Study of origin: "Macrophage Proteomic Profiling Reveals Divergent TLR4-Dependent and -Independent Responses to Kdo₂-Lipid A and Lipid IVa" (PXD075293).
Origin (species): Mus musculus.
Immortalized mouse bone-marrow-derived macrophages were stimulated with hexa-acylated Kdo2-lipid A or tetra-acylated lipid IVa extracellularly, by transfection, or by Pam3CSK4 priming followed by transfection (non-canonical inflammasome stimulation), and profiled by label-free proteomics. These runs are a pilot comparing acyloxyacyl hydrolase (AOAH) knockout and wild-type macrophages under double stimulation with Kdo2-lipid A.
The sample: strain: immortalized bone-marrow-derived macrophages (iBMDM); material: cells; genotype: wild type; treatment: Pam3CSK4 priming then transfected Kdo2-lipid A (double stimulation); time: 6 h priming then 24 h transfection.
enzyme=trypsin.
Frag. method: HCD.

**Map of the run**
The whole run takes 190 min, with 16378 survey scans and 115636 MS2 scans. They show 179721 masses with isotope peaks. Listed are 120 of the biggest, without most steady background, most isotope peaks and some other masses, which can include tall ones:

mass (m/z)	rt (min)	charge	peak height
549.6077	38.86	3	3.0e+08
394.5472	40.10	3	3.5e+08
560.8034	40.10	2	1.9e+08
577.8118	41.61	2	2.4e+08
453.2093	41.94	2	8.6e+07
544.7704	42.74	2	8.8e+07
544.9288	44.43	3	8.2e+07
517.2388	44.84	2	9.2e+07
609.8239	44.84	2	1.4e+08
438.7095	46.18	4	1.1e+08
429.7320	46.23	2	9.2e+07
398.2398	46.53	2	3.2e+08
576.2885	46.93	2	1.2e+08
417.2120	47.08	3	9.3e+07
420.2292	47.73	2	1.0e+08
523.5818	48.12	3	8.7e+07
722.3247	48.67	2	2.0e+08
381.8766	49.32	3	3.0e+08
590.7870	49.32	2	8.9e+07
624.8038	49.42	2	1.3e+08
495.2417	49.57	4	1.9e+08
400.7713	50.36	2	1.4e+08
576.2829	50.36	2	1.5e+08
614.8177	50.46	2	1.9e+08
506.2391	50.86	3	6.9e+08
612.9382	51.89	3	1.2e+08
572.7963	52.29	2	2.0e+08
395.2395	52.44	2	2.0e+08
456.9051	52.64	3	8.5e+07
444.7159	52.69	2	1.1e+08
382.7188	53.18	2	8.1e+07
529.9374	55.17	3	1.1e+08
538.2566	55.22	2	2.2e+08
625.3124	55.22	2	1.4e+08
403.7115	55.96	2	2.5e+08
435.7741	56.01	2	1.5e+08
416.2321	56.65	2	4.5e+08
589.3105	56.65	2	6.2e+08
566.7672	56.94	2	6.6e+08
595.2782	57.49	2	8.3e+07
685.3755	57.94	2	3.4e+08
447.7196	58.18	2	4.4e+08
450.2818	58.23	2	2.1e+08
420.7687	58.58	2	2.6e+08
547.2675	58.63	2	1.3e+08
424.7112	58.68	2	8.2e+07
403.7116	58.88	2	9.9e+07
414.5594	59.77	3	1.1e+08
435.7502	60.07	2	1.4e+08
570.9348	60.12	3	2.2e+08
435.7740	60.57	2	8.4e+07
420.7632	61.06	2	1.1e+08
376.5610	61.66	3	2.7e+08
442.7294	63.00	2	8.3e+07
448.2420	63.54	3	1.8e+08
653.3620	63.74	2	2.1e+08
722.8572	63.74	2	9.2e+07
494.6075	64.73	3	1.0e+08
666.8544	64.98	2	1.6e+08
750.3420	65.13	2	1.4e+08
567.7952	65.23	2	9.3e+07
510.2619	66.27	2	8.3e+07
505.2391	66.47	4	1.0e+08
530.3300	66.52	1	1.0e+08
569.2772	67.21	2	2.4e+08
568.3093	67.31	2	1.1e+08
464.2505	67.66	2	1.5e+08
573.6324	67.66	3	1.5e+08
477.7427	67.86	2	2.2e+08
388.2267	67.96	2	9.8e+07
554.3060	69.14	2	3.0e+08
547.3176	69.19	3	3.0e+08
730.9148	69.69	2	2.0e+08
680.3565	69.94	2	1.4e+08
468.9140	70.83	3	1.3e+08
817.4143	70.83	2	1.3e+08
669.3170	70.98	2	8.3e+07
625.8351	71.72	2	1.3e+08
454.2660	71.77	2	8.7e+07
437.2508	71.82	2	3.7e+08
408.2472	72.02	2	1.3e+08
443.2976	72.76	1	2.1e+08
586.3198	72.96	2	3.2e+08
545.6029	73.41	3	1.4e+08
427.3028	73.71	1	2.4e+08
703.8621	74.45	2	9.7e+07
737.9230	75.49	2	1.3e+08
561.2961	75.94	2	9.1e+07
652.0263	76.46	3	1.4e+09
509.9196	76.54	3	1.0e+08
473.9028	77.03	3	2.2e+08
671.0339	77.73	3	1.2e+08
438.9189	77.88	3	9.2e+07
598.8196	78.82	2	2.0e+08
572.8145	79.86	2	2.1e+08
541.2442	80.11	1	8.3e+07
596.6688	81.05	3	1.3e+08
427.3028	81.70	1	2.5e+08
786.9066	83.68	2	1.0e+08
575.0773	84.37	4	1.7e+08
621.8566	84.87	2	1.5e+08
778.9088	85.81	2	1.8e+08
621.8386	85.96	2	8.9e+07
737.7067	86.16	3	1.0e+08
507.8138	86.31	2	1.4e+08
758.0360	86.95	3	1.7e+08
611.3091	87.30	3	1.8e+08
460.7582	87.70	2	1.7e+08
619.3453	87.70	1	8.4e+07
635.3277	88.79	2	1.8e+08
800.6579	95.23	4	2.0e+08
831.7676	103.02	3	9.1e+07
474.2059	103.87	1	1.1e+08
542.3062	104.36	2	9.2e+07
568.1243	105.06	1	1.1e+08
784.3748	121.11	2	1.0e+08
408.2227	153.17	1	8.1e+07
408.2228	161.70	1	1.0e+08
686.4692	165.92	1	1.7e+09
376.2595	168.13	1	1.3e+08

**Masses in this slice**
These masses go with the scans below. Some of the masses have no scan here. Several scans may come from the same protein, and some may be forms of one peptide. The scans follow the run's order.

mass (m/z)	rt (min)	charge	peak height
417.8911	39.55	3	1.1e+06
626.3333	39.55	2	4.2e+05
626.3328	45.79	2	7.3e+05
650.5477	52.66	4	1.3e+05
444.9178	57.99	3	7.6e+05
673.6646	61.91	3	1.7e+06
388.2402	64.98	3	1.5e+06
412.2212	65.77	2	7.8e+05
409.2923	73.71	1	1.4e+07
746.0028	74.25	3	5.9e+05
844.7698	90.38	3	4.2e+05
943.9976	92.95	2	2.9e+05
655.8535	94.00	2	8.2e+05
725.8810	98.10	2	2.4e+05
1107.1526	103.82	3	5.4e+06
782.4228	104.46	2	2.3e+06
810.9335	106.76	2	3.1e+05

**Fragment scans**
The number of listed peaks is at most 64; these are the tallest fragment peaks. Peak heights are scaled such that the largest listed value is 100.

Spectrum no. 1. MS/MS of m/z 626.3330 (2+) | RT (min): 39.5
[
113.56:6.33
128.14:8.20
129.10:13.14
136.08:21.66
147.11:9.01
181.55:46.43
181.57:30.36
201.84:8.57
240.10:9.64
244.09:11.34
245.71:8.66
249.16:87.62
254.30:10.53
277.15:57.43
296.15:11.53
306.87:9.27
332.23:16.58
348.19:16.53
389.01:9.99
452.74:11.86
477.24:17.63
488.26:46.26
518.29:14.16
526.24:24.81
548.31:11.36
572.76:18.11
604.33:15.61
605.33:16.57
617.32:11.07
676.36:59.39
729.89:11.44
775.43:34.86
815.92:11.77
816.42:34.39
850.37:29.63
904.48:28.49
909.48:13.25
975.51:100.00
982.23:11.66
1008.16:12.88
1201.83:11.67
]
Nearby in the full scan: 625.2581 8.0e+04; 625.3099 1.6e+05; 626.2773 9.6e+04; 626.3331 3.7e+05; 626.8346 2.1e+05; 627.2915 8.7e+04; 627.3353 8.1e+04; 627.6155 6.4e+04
Ranked matches:
  YLAEVASGEK(+57.02)K [75%]
From: 14-3-3 protein eta (Ywhah, P68510), if the peptide is right
Fragment matches: y1-H2O+ (129.10); immonium Y (136.08); y1+ (147.11); a2+ (249.16); b2+ (277.15); y2+ (332.23); b3+ (348.19); y8++ (452.74); b4+ (477.24); y9++ (488.26); y4+ (518.29); y5+ (605.33); y6+ (676.36); y7+ (775.43); y8+ (904.48); y9+ (975.51)

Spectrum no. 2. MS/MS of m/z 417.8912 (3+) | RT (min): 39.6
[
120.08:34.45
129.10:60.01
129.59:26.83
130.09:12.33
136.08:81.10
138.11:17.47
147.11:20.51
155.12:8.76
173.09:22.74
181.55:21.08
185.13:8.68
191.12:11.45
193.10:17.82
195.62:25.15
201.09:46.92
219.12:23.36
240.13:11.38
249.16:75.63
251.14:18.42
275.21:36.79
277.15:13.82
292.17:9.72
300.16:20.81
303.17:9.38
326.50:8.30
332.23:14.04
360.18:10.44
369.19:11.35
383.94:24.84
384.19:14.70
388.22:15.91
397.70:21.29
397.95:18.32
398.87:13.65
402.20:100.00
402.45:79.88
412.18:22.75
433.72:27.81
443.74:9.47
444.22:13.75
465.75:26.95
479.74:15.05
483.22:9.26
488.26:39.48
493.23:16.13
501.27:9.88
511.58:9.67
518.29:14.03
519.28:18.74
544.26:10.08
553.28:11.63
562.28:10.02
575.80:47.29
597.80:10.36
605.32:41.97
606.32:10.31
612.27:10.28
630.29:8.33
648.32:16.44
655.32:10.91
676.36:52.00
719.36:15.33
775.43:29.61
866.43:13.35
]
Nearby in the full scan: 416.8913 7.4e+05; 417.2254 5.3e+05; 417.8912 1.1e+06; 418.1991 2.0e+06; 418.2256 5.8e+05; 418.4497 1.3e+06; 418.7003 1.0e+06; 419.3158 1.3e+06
Ranked matches:
  YLAEVASGEK(+57.02)K [50%]
  YLAEVASGE(+57.02)KK [25%]
From: 14-3-3 protein eta (Ywhah, P68510), if the peptide is right
Fragment matches for the first candidate: y1-H2O+ (129.10); y1-NH3+ (130.09); immonium Y (136.08); y1+ (147.11); a2+ (249.16); y4-NH3++ (251.14); b2+ (277.15); int(AEV) (300.16); y5++ (303.17); y2+ (332.23); y7++ (388.22); y8-H2O++ (443.74); y8-NH3++ (444.22); y9-NH3++ (479.74); y9++ (488.26); y4-NH3+ (501.27); y4+ (518.29); b10-H2O++ (544.26); b10++ (553.28); y5+ (605.32); y6+ (676.36); y7+ (775.43)

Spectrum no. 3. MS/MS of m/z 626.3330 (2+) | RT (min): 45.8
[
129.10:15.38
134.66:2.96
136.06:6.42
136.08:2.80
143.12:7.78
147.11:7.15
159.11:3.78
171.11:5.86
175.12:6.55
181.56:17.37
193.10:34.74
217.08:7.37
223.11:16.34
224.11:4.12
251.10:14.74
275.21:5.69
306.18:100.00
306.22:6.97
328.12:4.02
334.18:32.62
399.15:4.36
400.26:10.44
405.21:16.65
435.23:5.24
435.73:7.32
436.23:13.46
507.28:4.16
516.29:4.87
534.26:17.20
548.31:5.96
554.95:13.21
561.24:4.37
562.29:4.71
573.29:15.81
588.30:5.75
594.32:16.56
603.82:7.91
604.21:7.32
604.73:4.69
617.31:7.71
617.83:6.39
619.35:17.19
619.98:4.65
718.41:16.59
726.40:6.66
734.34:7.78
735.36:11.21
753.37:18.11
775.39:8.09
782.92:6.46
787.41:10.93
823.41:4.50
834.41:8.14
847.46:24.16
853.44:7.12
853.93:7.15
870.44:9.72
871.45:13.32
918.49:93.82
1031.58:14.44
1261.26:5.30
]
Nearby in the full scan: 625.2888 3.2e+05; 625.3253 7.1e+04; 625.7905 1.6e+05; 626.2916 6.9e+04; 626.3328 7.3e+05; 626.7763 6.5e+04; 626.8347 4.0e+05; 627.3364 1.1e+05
Ranked matches:
  (+57.02)-YLAEVASGEKK [85%]
From: 14-3-3 protein eta (Ywhah, P68510)
Fragment matches: y1-H2O+ (129.10); immonium Y (136.08); int(VA-CO) (143.12); y1+ (147.11); int(VA) (171.11); a1+ (193.10); y2+ (275.21); a2+ (306.18); b2+ (334.18); b3+ (405.21); y10-H2O++ (507.28); y10++ (516.29); b4+ (534.26); y5+ (548.31); y6+ (619.35); y7+ (718.41); y8+ (847.46); y9+ (918.49); y10+ (1031.58)

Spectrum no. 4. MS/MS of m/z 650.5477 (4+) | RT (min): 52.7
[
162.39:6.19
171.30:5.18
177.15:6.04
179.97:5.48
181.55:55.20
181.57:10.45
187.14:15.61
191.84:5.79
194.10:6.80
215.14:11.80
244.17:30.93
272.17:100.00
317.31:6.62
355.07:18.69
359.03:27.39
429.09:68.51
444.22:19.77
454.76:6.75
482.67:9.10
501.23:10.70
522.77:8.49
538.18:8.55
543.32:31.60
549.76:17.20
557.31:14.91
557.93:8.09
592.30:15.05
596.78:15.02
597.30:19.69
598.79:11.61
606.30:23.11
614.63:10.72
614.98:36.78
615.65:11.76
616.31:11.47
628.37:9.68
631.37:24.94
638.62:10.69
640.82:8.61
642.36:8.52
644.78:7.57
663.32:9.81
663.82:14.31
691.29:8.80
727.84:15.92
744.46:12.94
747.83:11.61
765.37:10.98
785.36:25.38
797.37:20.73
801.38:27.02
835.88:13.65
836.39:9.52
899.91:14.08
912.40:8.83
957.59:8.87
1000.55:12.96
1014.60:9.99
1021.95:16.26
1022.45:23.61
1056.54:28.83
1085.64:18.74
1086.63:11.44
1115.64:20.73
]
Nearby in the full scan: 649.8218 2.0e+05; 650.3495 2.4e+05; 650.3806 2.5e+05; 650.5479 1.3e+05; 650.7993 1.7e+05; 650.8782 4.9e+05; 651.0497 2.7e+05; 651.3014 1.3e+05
Ranked matches:
  KDAQM(+15.99)VHSNALNEDTQDELGDPR [99%]
From: Alpha-2-macroglobulin receptor-associated protein (Lrpap1, P55302)
Fragment matches: y3++ (194.10); y2+ (272.17); y4+ (444.22); b10++ (549.76); y5+ (557.31); b11-H2O++ (597.30); b11++ (606.30); b17+++ (638.62); b12++ (663.32); b12++ 13C (663.82); b13++ (727.84); b14++ (785.36); y7+ (801.38); b15++ (835.88); b16++ (899.91); y8-NH3+ (912.40); b18++ (1021.95); b18++ 13C (1022.45)

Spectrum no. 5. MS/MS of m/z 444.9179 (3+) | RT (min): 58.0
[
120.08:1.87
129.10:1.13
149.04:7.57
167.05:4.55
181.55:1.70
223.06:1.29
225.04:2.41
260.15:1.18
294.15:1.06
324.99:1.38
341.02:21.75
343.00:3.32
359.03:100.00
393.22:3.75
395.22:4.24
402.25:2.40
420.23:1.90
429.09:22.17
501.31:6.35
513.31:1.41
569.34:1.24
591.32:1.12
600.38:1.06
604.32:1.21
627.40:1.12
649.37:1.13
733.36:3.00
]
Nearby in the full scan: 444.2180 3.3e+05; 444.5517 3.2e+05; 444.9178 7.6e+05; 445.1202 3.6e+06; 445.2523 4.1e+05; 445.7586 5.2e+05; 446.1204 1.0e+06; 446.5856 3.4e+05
Ranked matches:
  (+57.02)-HVVPNEVVVQR [25%]
  H(+57.02)VVPNEVVVQR [10%]
From: Gelsolin (Gsn, P13020), if the peptide is right
Fragment matches for the first candidate: b2+ (294.15); b3+ (393.22); y3+ (402.25); y4+ (501.31); y5+ (600.38); b5+ (604.32); b6+ (733.36)

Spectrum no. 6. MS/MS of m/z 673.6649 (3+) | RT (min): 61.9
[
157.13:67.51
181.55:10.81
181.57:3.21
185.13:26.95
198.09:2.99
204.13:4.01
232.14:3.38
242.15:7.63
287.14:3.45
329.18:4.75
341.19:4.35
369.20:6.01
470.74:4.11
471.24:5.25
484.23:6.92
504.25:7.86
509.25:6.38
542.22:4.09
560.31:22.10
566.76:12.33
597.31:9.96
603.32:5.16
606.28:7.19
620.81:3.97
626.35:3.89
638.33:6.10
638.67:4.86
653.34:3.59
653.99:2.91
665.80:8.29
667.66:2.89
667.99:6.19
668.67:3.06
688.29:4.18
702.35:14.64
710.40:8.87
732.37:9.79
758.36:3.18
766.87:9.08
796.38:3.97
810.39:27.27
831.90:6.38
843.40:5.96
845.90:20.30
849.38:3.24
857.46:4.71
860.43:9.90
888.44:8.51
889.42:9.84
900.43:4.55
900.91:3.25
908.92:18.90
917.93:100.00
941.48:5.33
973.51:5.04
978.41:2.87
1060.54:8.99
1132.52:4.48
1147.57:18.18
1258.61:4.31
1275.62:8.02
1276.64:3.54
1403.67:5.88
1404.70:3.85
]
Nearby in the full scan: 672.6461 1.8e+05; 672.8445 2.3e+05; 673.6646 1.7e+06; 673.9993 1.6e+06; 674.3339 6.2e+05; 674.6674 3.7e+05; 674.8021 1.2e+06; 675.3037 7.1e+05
Ranked matches:
  AIGSASEGAQSSLQEVYHK(+57.02) [55%]
  AIGSASEGAQSSLQEVYH(+57.02)K [20%]
From: Proteasome subunit alpha type-5 (Psma5, Q9Z2U1), if the peptide is right
Fragment matches for the first candidate: a2+ (157.13); b2+ (185.13); y1+ (204.13); b3+ (242.15); int(AQS) (287.14); b4+ (329.18); y2+ (341.19); y3+ (504.25); y4+ (603.32); prec-H2O+++ (667.66); prec-NH3+++ (667.99); y12++ (702.35); y5+ (732.37); y13-NH3++ (758.36); y13++ (766.87); y14++ (810.39); y6-NH3+ (843.40); y15++ (845.90); y6+ (860.43); y16++ (889.42); y17-H2O++ (908.92); y17++ (917.93); y7+ (973.51); y8+ (1060.54); y9+ (1147.57); y10-NH3+ (1258.61)

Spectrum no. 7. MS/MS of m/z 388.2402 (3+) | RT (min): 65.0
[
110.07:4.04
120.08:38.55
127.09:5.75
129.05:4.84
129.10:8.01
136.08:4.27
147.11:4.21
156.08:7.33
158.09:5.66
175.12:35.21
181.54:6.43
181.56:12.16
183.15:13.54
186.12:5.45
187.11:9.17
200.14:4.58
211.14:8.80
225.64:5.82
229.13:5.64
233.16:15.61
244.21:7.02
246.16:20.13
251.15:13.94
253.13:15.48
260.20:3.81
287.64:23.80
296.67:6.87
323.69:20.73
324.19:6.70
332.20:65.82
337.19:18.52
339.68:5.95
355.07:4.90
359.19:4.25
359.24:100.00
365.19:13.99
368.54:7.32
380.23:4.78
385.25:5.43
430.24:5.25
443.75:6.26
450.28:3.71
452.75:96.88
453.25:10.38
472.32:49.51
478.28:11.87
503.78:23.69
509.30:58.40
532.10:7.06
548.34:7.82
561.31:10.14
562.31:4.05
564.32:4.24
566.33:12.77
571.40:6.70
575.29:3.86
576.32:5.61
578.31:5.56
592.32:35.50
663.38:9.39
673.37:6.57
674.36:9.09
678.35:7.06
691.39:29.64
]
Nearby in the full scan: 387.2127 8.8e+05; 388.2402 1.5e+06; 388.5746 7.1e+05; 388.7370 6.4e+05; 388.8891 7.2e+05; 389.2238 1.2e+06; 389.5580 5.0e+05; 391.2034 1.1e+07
Ranked matches:
  IHNLNVILAR [99%]
From: Alpha-2-macroglobulin receptor-associated protein (Lrpap1, P55302)
Fragment matches: immonium H (110.07); y1-NH3+ (158.09); y1+ (175.12); y2-NH3+ (229.13); y2+ (246.16); b2+ (251.15); b5++ (296.67); b6-H2O++ (337.19); y3+ (359.24); b3+ (365.19); b8-H2O++ (450.28); y4+ (472.32); b4+ (478.28); a5+ (564.32); y5+ (571.40); b5-NH3+ (575.29); b5+ (592.32); b6-H2O+ (673.37); b6-NH3+ (674.36); b6+ (691.39)

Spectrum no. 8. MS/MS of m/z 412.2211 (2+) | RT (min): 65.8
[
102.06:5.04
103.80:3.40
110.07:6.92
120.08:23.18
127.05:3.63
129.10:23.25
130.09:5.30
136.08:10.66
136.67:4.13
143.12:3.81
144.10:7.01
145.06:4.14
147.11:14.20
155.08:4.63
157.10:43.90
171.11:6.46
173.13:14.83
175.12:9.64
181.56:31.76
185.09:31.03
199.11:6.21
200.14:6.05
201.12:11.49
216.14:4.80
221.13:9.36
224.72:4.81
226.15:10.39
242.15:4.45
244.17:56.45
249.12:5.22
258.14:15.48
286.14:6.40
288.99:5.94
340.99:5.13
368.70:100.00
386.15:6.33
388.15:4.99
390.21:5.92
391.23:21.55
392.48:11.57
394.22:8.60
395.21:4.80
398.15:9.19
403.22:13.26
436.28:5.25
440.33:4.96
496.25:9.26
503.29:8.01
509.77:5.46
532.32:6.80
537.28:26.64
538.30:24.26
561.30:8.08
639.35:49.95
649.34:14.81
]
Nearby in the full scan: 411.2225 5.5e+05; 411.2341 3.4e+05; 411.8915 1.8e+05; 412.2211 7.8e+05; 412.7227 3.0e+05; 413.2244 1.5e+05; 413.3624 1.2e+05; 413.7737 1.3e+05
Ranked matches:
  SPTFFPK [99%]
From: Lysosomal alpha-glucosidase (Gaa, P70699)
Fragment matches: immonium F (120.08); y1-H2O+ (129.10); y1-NH3+ (130.09); y1+ (147.11); a2+ (157.10); int(PT-CO) (171.11); b2+ (185.09); int(PT) (199.11); int(TF-CO) (221.13); y2-H2O+ (226.15); y2+ (244.17); int(TF) (249.12); a3+ (258.14); y6++ (368.70); y3+ (391.23); prec-H2O++ (403.22); y4+ (538.30); y5+ (639.35)

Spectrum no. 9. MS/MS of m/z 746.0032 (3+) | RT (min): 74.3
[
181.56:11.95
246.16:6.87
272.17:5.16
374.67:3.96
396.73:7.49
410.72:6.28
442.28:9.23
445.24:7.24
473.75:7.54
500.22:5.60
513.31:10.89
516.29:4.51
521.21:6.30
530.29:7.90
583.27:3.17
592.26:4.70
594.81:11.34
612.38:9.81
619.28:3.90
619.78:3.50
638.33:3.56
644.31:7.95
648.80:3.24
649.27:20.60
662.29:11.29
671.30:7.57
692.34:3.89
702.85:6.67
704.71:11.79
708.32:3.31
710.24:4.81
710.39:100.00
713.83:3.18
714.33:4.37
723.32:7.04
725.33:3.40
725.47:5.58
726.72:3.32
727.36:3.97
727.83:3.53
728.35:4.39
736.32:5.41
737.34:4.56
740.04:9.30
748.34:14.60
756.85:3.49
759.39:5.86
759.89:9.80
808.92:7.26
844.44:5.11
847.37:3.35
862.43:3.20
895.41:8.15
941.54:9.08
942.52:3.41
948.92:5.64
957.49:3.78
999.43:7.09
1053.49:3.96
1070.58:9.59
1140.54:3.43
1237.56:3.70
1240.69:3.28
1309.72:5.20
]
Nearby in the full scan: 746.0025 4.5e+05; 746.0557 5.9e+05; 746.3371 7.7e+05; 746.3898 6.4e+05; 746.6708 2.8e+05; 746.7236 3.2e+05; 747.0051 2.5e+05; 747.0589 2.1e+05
Ranked matches:
  (+57.02)-GPQLFHM(+15.99)DPSGTFVQC(+57.02)DAR [30%]
From: Proteasome subunit alpha type-5 (Psma5, Q9Z2U1), if the peptide is right
Fragment matches: y2+ (246.16); y6++ (374.67); b8++ (500.22); y4+ (521.21); b10++ (592.26); y11++ (619.28); y5+ (649.27); b12-H2O++ (662.29); b12++ (671.30); b13-NH3++ (736.32); y6+ (748.34); y7+ (895.41); y16++ (948.92); b8+ (999.43); y9+ (1053.49); y11+ (1237.56)

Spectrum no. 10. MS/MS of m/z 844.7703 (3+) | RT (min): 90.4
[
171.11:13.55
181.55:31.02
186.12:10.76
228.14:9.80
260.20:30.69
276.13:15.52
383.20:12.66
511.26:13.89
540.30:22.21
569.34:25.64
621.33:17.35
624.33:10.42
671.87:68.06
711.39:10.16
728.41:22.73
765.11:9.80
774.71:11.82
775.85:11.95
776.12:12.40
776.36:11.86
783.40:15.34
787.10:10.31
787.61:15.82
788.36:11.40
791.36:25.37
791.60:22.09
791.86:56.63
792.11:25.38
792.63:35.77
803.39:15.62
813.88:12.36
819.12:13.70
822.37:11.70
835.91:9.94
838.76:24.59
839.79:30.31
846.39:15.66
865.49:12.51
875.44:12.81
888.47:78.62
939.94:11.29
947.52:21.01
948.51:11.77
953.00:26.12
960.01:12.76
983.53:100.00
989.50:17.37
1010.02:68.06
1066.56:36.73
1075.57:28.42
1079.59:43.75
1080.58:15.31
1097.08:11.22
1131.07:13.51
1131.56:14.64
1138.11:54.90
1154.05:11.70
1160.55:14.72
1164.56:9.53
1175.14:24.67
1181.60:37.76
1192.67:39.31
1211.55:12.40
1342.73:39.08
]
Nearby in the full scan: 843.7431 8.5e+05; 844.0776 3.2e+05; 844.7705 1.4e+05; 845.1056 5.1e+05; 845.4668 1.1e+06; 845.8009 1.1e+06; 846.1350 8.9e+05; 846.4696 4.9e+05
Ranked matches:
  AVTELNEPLSNEDRNLLSVAYK(+57.02) [30%]
From: 14-3-3 protein eta (Ywhah, P68510), if the peptide is right
Fragment matches: b2+ (171.11); y1-H2O+ (186.12); b4-H2O+ (383.20); y5+ (624.33); b14-NH3++ (776.36); y13++ (783.40); prec-H2O+++ (838.76); y15++ (888.47); y8-NH3+ (947.52); y16++ (953.00); b18-H2O++ (989.50); y17++ (1010.02); y18++ (1066.56); y19++ (1131.07); y20++ (1181.60)

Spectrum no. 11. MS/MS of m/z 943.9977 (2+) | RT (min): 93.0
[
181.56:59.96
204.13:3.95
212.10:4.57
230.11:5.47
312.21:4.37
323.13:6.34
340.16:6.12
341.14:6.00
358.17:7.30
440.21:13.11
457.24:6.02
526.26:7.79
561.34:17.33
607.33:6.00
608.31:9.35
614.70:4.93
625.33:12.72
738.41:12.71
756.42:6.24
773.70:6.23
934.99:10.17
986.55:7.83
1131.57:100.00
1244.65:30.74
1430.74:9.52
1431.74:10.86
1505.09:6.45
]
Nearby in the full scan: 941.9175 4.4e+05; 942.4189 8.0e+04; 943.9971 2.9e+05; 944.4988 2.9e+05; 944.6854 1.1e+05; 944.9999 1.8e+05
Ranked matches: no peptide assigned

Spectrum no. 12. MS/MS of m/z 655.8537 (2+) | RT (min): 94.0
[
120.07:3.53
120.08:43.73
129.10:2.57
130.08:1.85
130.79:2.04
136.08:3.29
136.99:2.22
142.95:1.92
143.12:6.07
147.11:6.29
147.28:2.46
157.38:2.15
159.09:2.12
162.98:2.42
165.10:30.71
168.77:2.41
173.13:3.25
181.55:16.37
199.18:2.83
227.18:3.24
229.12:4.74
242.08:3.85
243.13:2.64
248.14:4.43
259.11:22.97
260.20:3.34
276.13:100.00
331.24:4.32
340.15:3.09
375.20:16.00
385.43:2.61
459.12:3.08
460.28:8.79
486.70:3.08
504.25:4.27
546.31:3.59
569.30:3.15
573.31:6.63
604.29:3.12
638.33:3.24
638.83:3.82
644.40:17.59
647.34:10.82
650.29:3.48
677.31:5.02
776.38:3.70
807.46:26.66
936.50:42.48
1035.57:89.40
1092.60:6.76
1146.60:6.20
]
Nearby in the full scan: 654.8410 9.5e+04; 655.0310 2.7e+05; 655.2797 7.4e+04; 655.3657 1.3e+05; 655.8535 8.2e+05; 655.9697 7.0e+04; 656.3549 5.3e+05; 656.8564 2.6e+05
Ranked matches:
  FQVEYAIEAIK [99%]
From: Proteasome subunit alpha type-5 (Psma5, Q9Z2U1)
Fragment matches: immonium F (120.08); y1-H2O+ (129.10); y1-NH3+ (130.08); immonium Y (136.08); y1+ (147.11); int(VE) (229.12); int(IE) (243.13); a2+ (248.14); b2-NH3+ (259.11); y2+ (260.20); b2+ (276.13); y3+ (331.24); b3+ (375.20); y4+ (460.28); b4+ (504.25); y10-H2O++ (573.31); y6+ (644.40); prec-NH3++ (647.34); y7+ (807.46); y8+ (936.50); y9+ (1035.57)

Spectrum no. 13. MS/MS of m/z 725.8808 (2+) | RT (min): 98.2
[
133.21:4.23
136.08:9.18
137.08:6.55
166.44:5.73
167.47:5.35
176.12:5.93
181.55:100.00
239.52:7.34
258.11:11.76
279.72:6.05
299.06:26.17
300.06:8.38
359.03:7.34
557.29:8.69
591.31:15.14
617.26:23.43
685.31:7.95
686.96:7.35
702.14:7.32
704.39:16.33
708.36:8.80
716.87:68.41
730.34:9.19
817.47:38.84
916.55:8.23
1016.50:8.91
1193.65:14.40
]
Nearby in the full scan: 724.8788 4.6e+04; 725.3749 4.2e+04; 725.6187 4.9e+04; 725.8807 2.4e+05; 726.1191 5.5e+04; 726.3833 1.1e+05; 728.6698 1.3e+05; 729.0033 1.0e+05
Ranked matches:
  QEYNVLLDTLSR [90%]
From: Alpha-2-macroglobulin receptor-associated protein (Lrpap1, P55302)
Fragment matches: immonium Y (136.08); b2+ (258.11); y5+ (591.31); b5-NH3+ (617.26); y6+ (704.39); prec-H2O++ (716.87); b6-NH3+ (730.34); y7+ (817.47); y8+ (916.55); y10+ (1193.65)

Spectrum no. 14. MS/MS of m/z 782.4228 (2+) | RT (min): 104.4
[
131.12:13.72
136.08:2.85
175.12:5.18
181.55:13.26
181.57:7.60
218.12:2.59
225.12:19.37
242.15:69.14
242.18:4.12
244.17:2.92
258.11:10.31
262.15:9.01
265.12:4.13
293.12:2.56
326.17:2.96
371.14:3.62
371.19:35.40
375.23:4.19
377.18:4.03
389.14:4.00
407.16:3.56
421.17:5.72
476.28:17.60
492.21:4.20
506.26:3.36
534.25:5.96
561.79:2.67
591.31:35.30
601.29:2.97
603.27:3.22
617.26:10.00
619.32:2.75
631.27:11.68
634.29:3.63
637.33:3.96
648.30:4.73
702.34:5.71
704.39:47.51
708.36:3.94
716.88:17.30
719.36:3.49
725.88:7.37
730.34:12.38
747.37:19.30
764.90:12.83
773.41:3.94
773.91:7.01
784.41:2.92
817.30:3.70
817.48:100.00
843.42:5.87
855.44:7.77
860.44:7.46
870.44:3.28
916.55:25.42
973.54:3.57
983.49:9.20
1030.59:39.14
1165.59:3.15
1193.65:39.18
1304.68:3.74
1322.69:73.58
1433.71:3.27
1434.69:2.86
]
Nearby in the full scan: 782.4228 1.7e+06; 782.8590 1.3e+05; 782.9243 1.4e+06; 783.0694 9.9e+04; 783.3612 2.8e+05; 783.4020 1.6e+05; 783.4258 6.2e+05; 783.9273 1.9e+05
Compared with scan 13, the neutral mass is about 113.08 Da heavier. Recurring here: scan 13's y5+, y6+, y7+, y8+ and y10+. Shifted by that mass: scan 13's b2+ to 371.19 (b3+ here).
Ranked matches:
  IQEYNVLLDTLSR [99%]
From: Alpha-2-macroglobulin receptor-associated protein (Lrpap1, P55302)
Fragment matches: immonium Y (136.08); y1+ (175.12); b2-NH3+ (225.12); b2+ (242.15); int(QE) (258.11); y2+ (262.15); b3+ (371.19); y3+ (375.23); int(YNV) (377.18); int(EYN-H2O) (389.14); int(EYN) (407.16); int(QEY) (421.17); y4+ (476.28); b4+ (534.25); y5+ (591.31); b5-NH3+ (631.27); b5+ (648.30); y6+ (704.39); y12-H2O++ (716.88); y12++ (725.88); b6-NH3+ (730.34); b6+ (747.37); prec-H2O++ (773.41); prec-NH3++ (773.91); y7+ (817.48); b7-NH3+ (843.42); y8+ (916.55); b8+ (973.54); y9+ (1030.59); y10+ (1193.65); y11-H2O+ (1304.68); y11+ (1322.69); y12-NH3+ (1433.71)

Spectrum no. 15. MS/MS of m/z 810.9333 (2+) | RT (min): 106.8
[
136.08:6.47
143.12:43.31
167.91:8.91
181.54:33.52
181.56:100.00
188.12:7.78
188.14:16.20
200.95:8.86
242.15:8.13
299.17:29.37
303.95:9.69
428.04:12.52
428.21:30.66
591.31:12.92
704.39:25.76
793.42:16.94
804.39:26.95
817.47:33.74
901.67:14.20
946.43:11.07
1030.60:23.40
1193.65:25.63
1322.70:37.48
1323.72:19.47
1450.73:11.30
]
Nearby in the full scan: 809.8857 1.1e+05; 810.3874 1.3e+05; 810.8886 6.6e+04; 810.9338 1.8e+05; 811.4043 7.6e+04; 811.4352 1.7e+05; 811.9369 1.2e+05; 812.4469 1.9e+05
Against scan 14, the neutral mass is about 57.02 Da heavier. Shared peaks include scan 14's y5+, y6+, y7+, y9+, y10+ and y11+. Moved by the same mass: scan 14's b2+ to 299.17, b3+ to 428.21, b6+ to 804.39.
Ranked matches:
  (+57.02)-IQEYNVLLDTLSR [85%]
From: Alpha-2-macroglobulin receptor-associated protein (Lrpap1, P55302)
Fragment matches: immonium Y (136.08); a1+ (143.12); b2+ (299.17); b3+ (428.21); y5+ (591.31); y6+ (704.39); b6+ (804.39); y7+ (817.47); y9+ (1030.60); y10+ (1193.65); y11+ (1322.70); y12+ (1450.73)

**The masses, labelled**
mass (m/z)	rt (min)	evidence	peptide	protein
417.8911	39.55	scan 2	YLAEVASGEK(+57.02)K (uncertain)	Ywhah, if the peptide is right
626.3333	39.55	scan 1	YLAEVASGEK(+57.02)K (uncertain)	Ywhah, if the peptide is right
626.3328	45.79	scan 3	(+57.02)-YLAEVASGEKK	Ywhah
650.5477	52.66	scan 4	KDAQM(+15.99)VHSNALNEDTQDELGDPR	Lrpap1
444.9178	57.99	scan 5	(+57.02)-HVVPNEVVVQR (only a guess)	Gsn, if the peptide is right
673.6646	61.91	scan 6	AIGSASEGAQSSLQEVYHK(+57.02) (uncertain)	Psma5, if the peptide is right
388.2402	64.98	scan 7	IHNLNVILAR	Lrpap1
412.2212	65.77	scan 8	SPTFFPK	Gaa
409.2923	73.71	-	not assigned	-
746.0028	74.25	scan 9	(+57.02)-GPQLFHM(+15.99)DPSGTFVQC(+57.02)DAR (only a guess)	Psma5, if the peptide is right
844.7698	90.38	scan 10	AVTELNEPLSNEDRNLLSVAYK(+57.02) (only a guess)	Ywhah, if the peptide is right
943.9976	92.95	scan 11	not assigned	-
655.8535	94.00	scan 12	FQVEYAIEAIK	Psma5
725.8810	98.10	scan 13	QEYNVLLDTLSR	Lrpap1
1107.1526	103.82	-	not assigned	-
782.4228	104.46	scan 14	IQEYNVLLDTLSR	Lrpap1
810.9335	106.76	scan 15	(+57.02)-IQEYNVLLDTLSR	Lrpap1

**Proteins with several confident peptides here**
- Scans 4, 7, 13, 14 and 15: 4 peptides of Alpha-2-macroglobulin receptor-associated protein (Lrpap1, P55302). These scans cover residues 115-124, 131-153 and 186-198 of its 360 residues.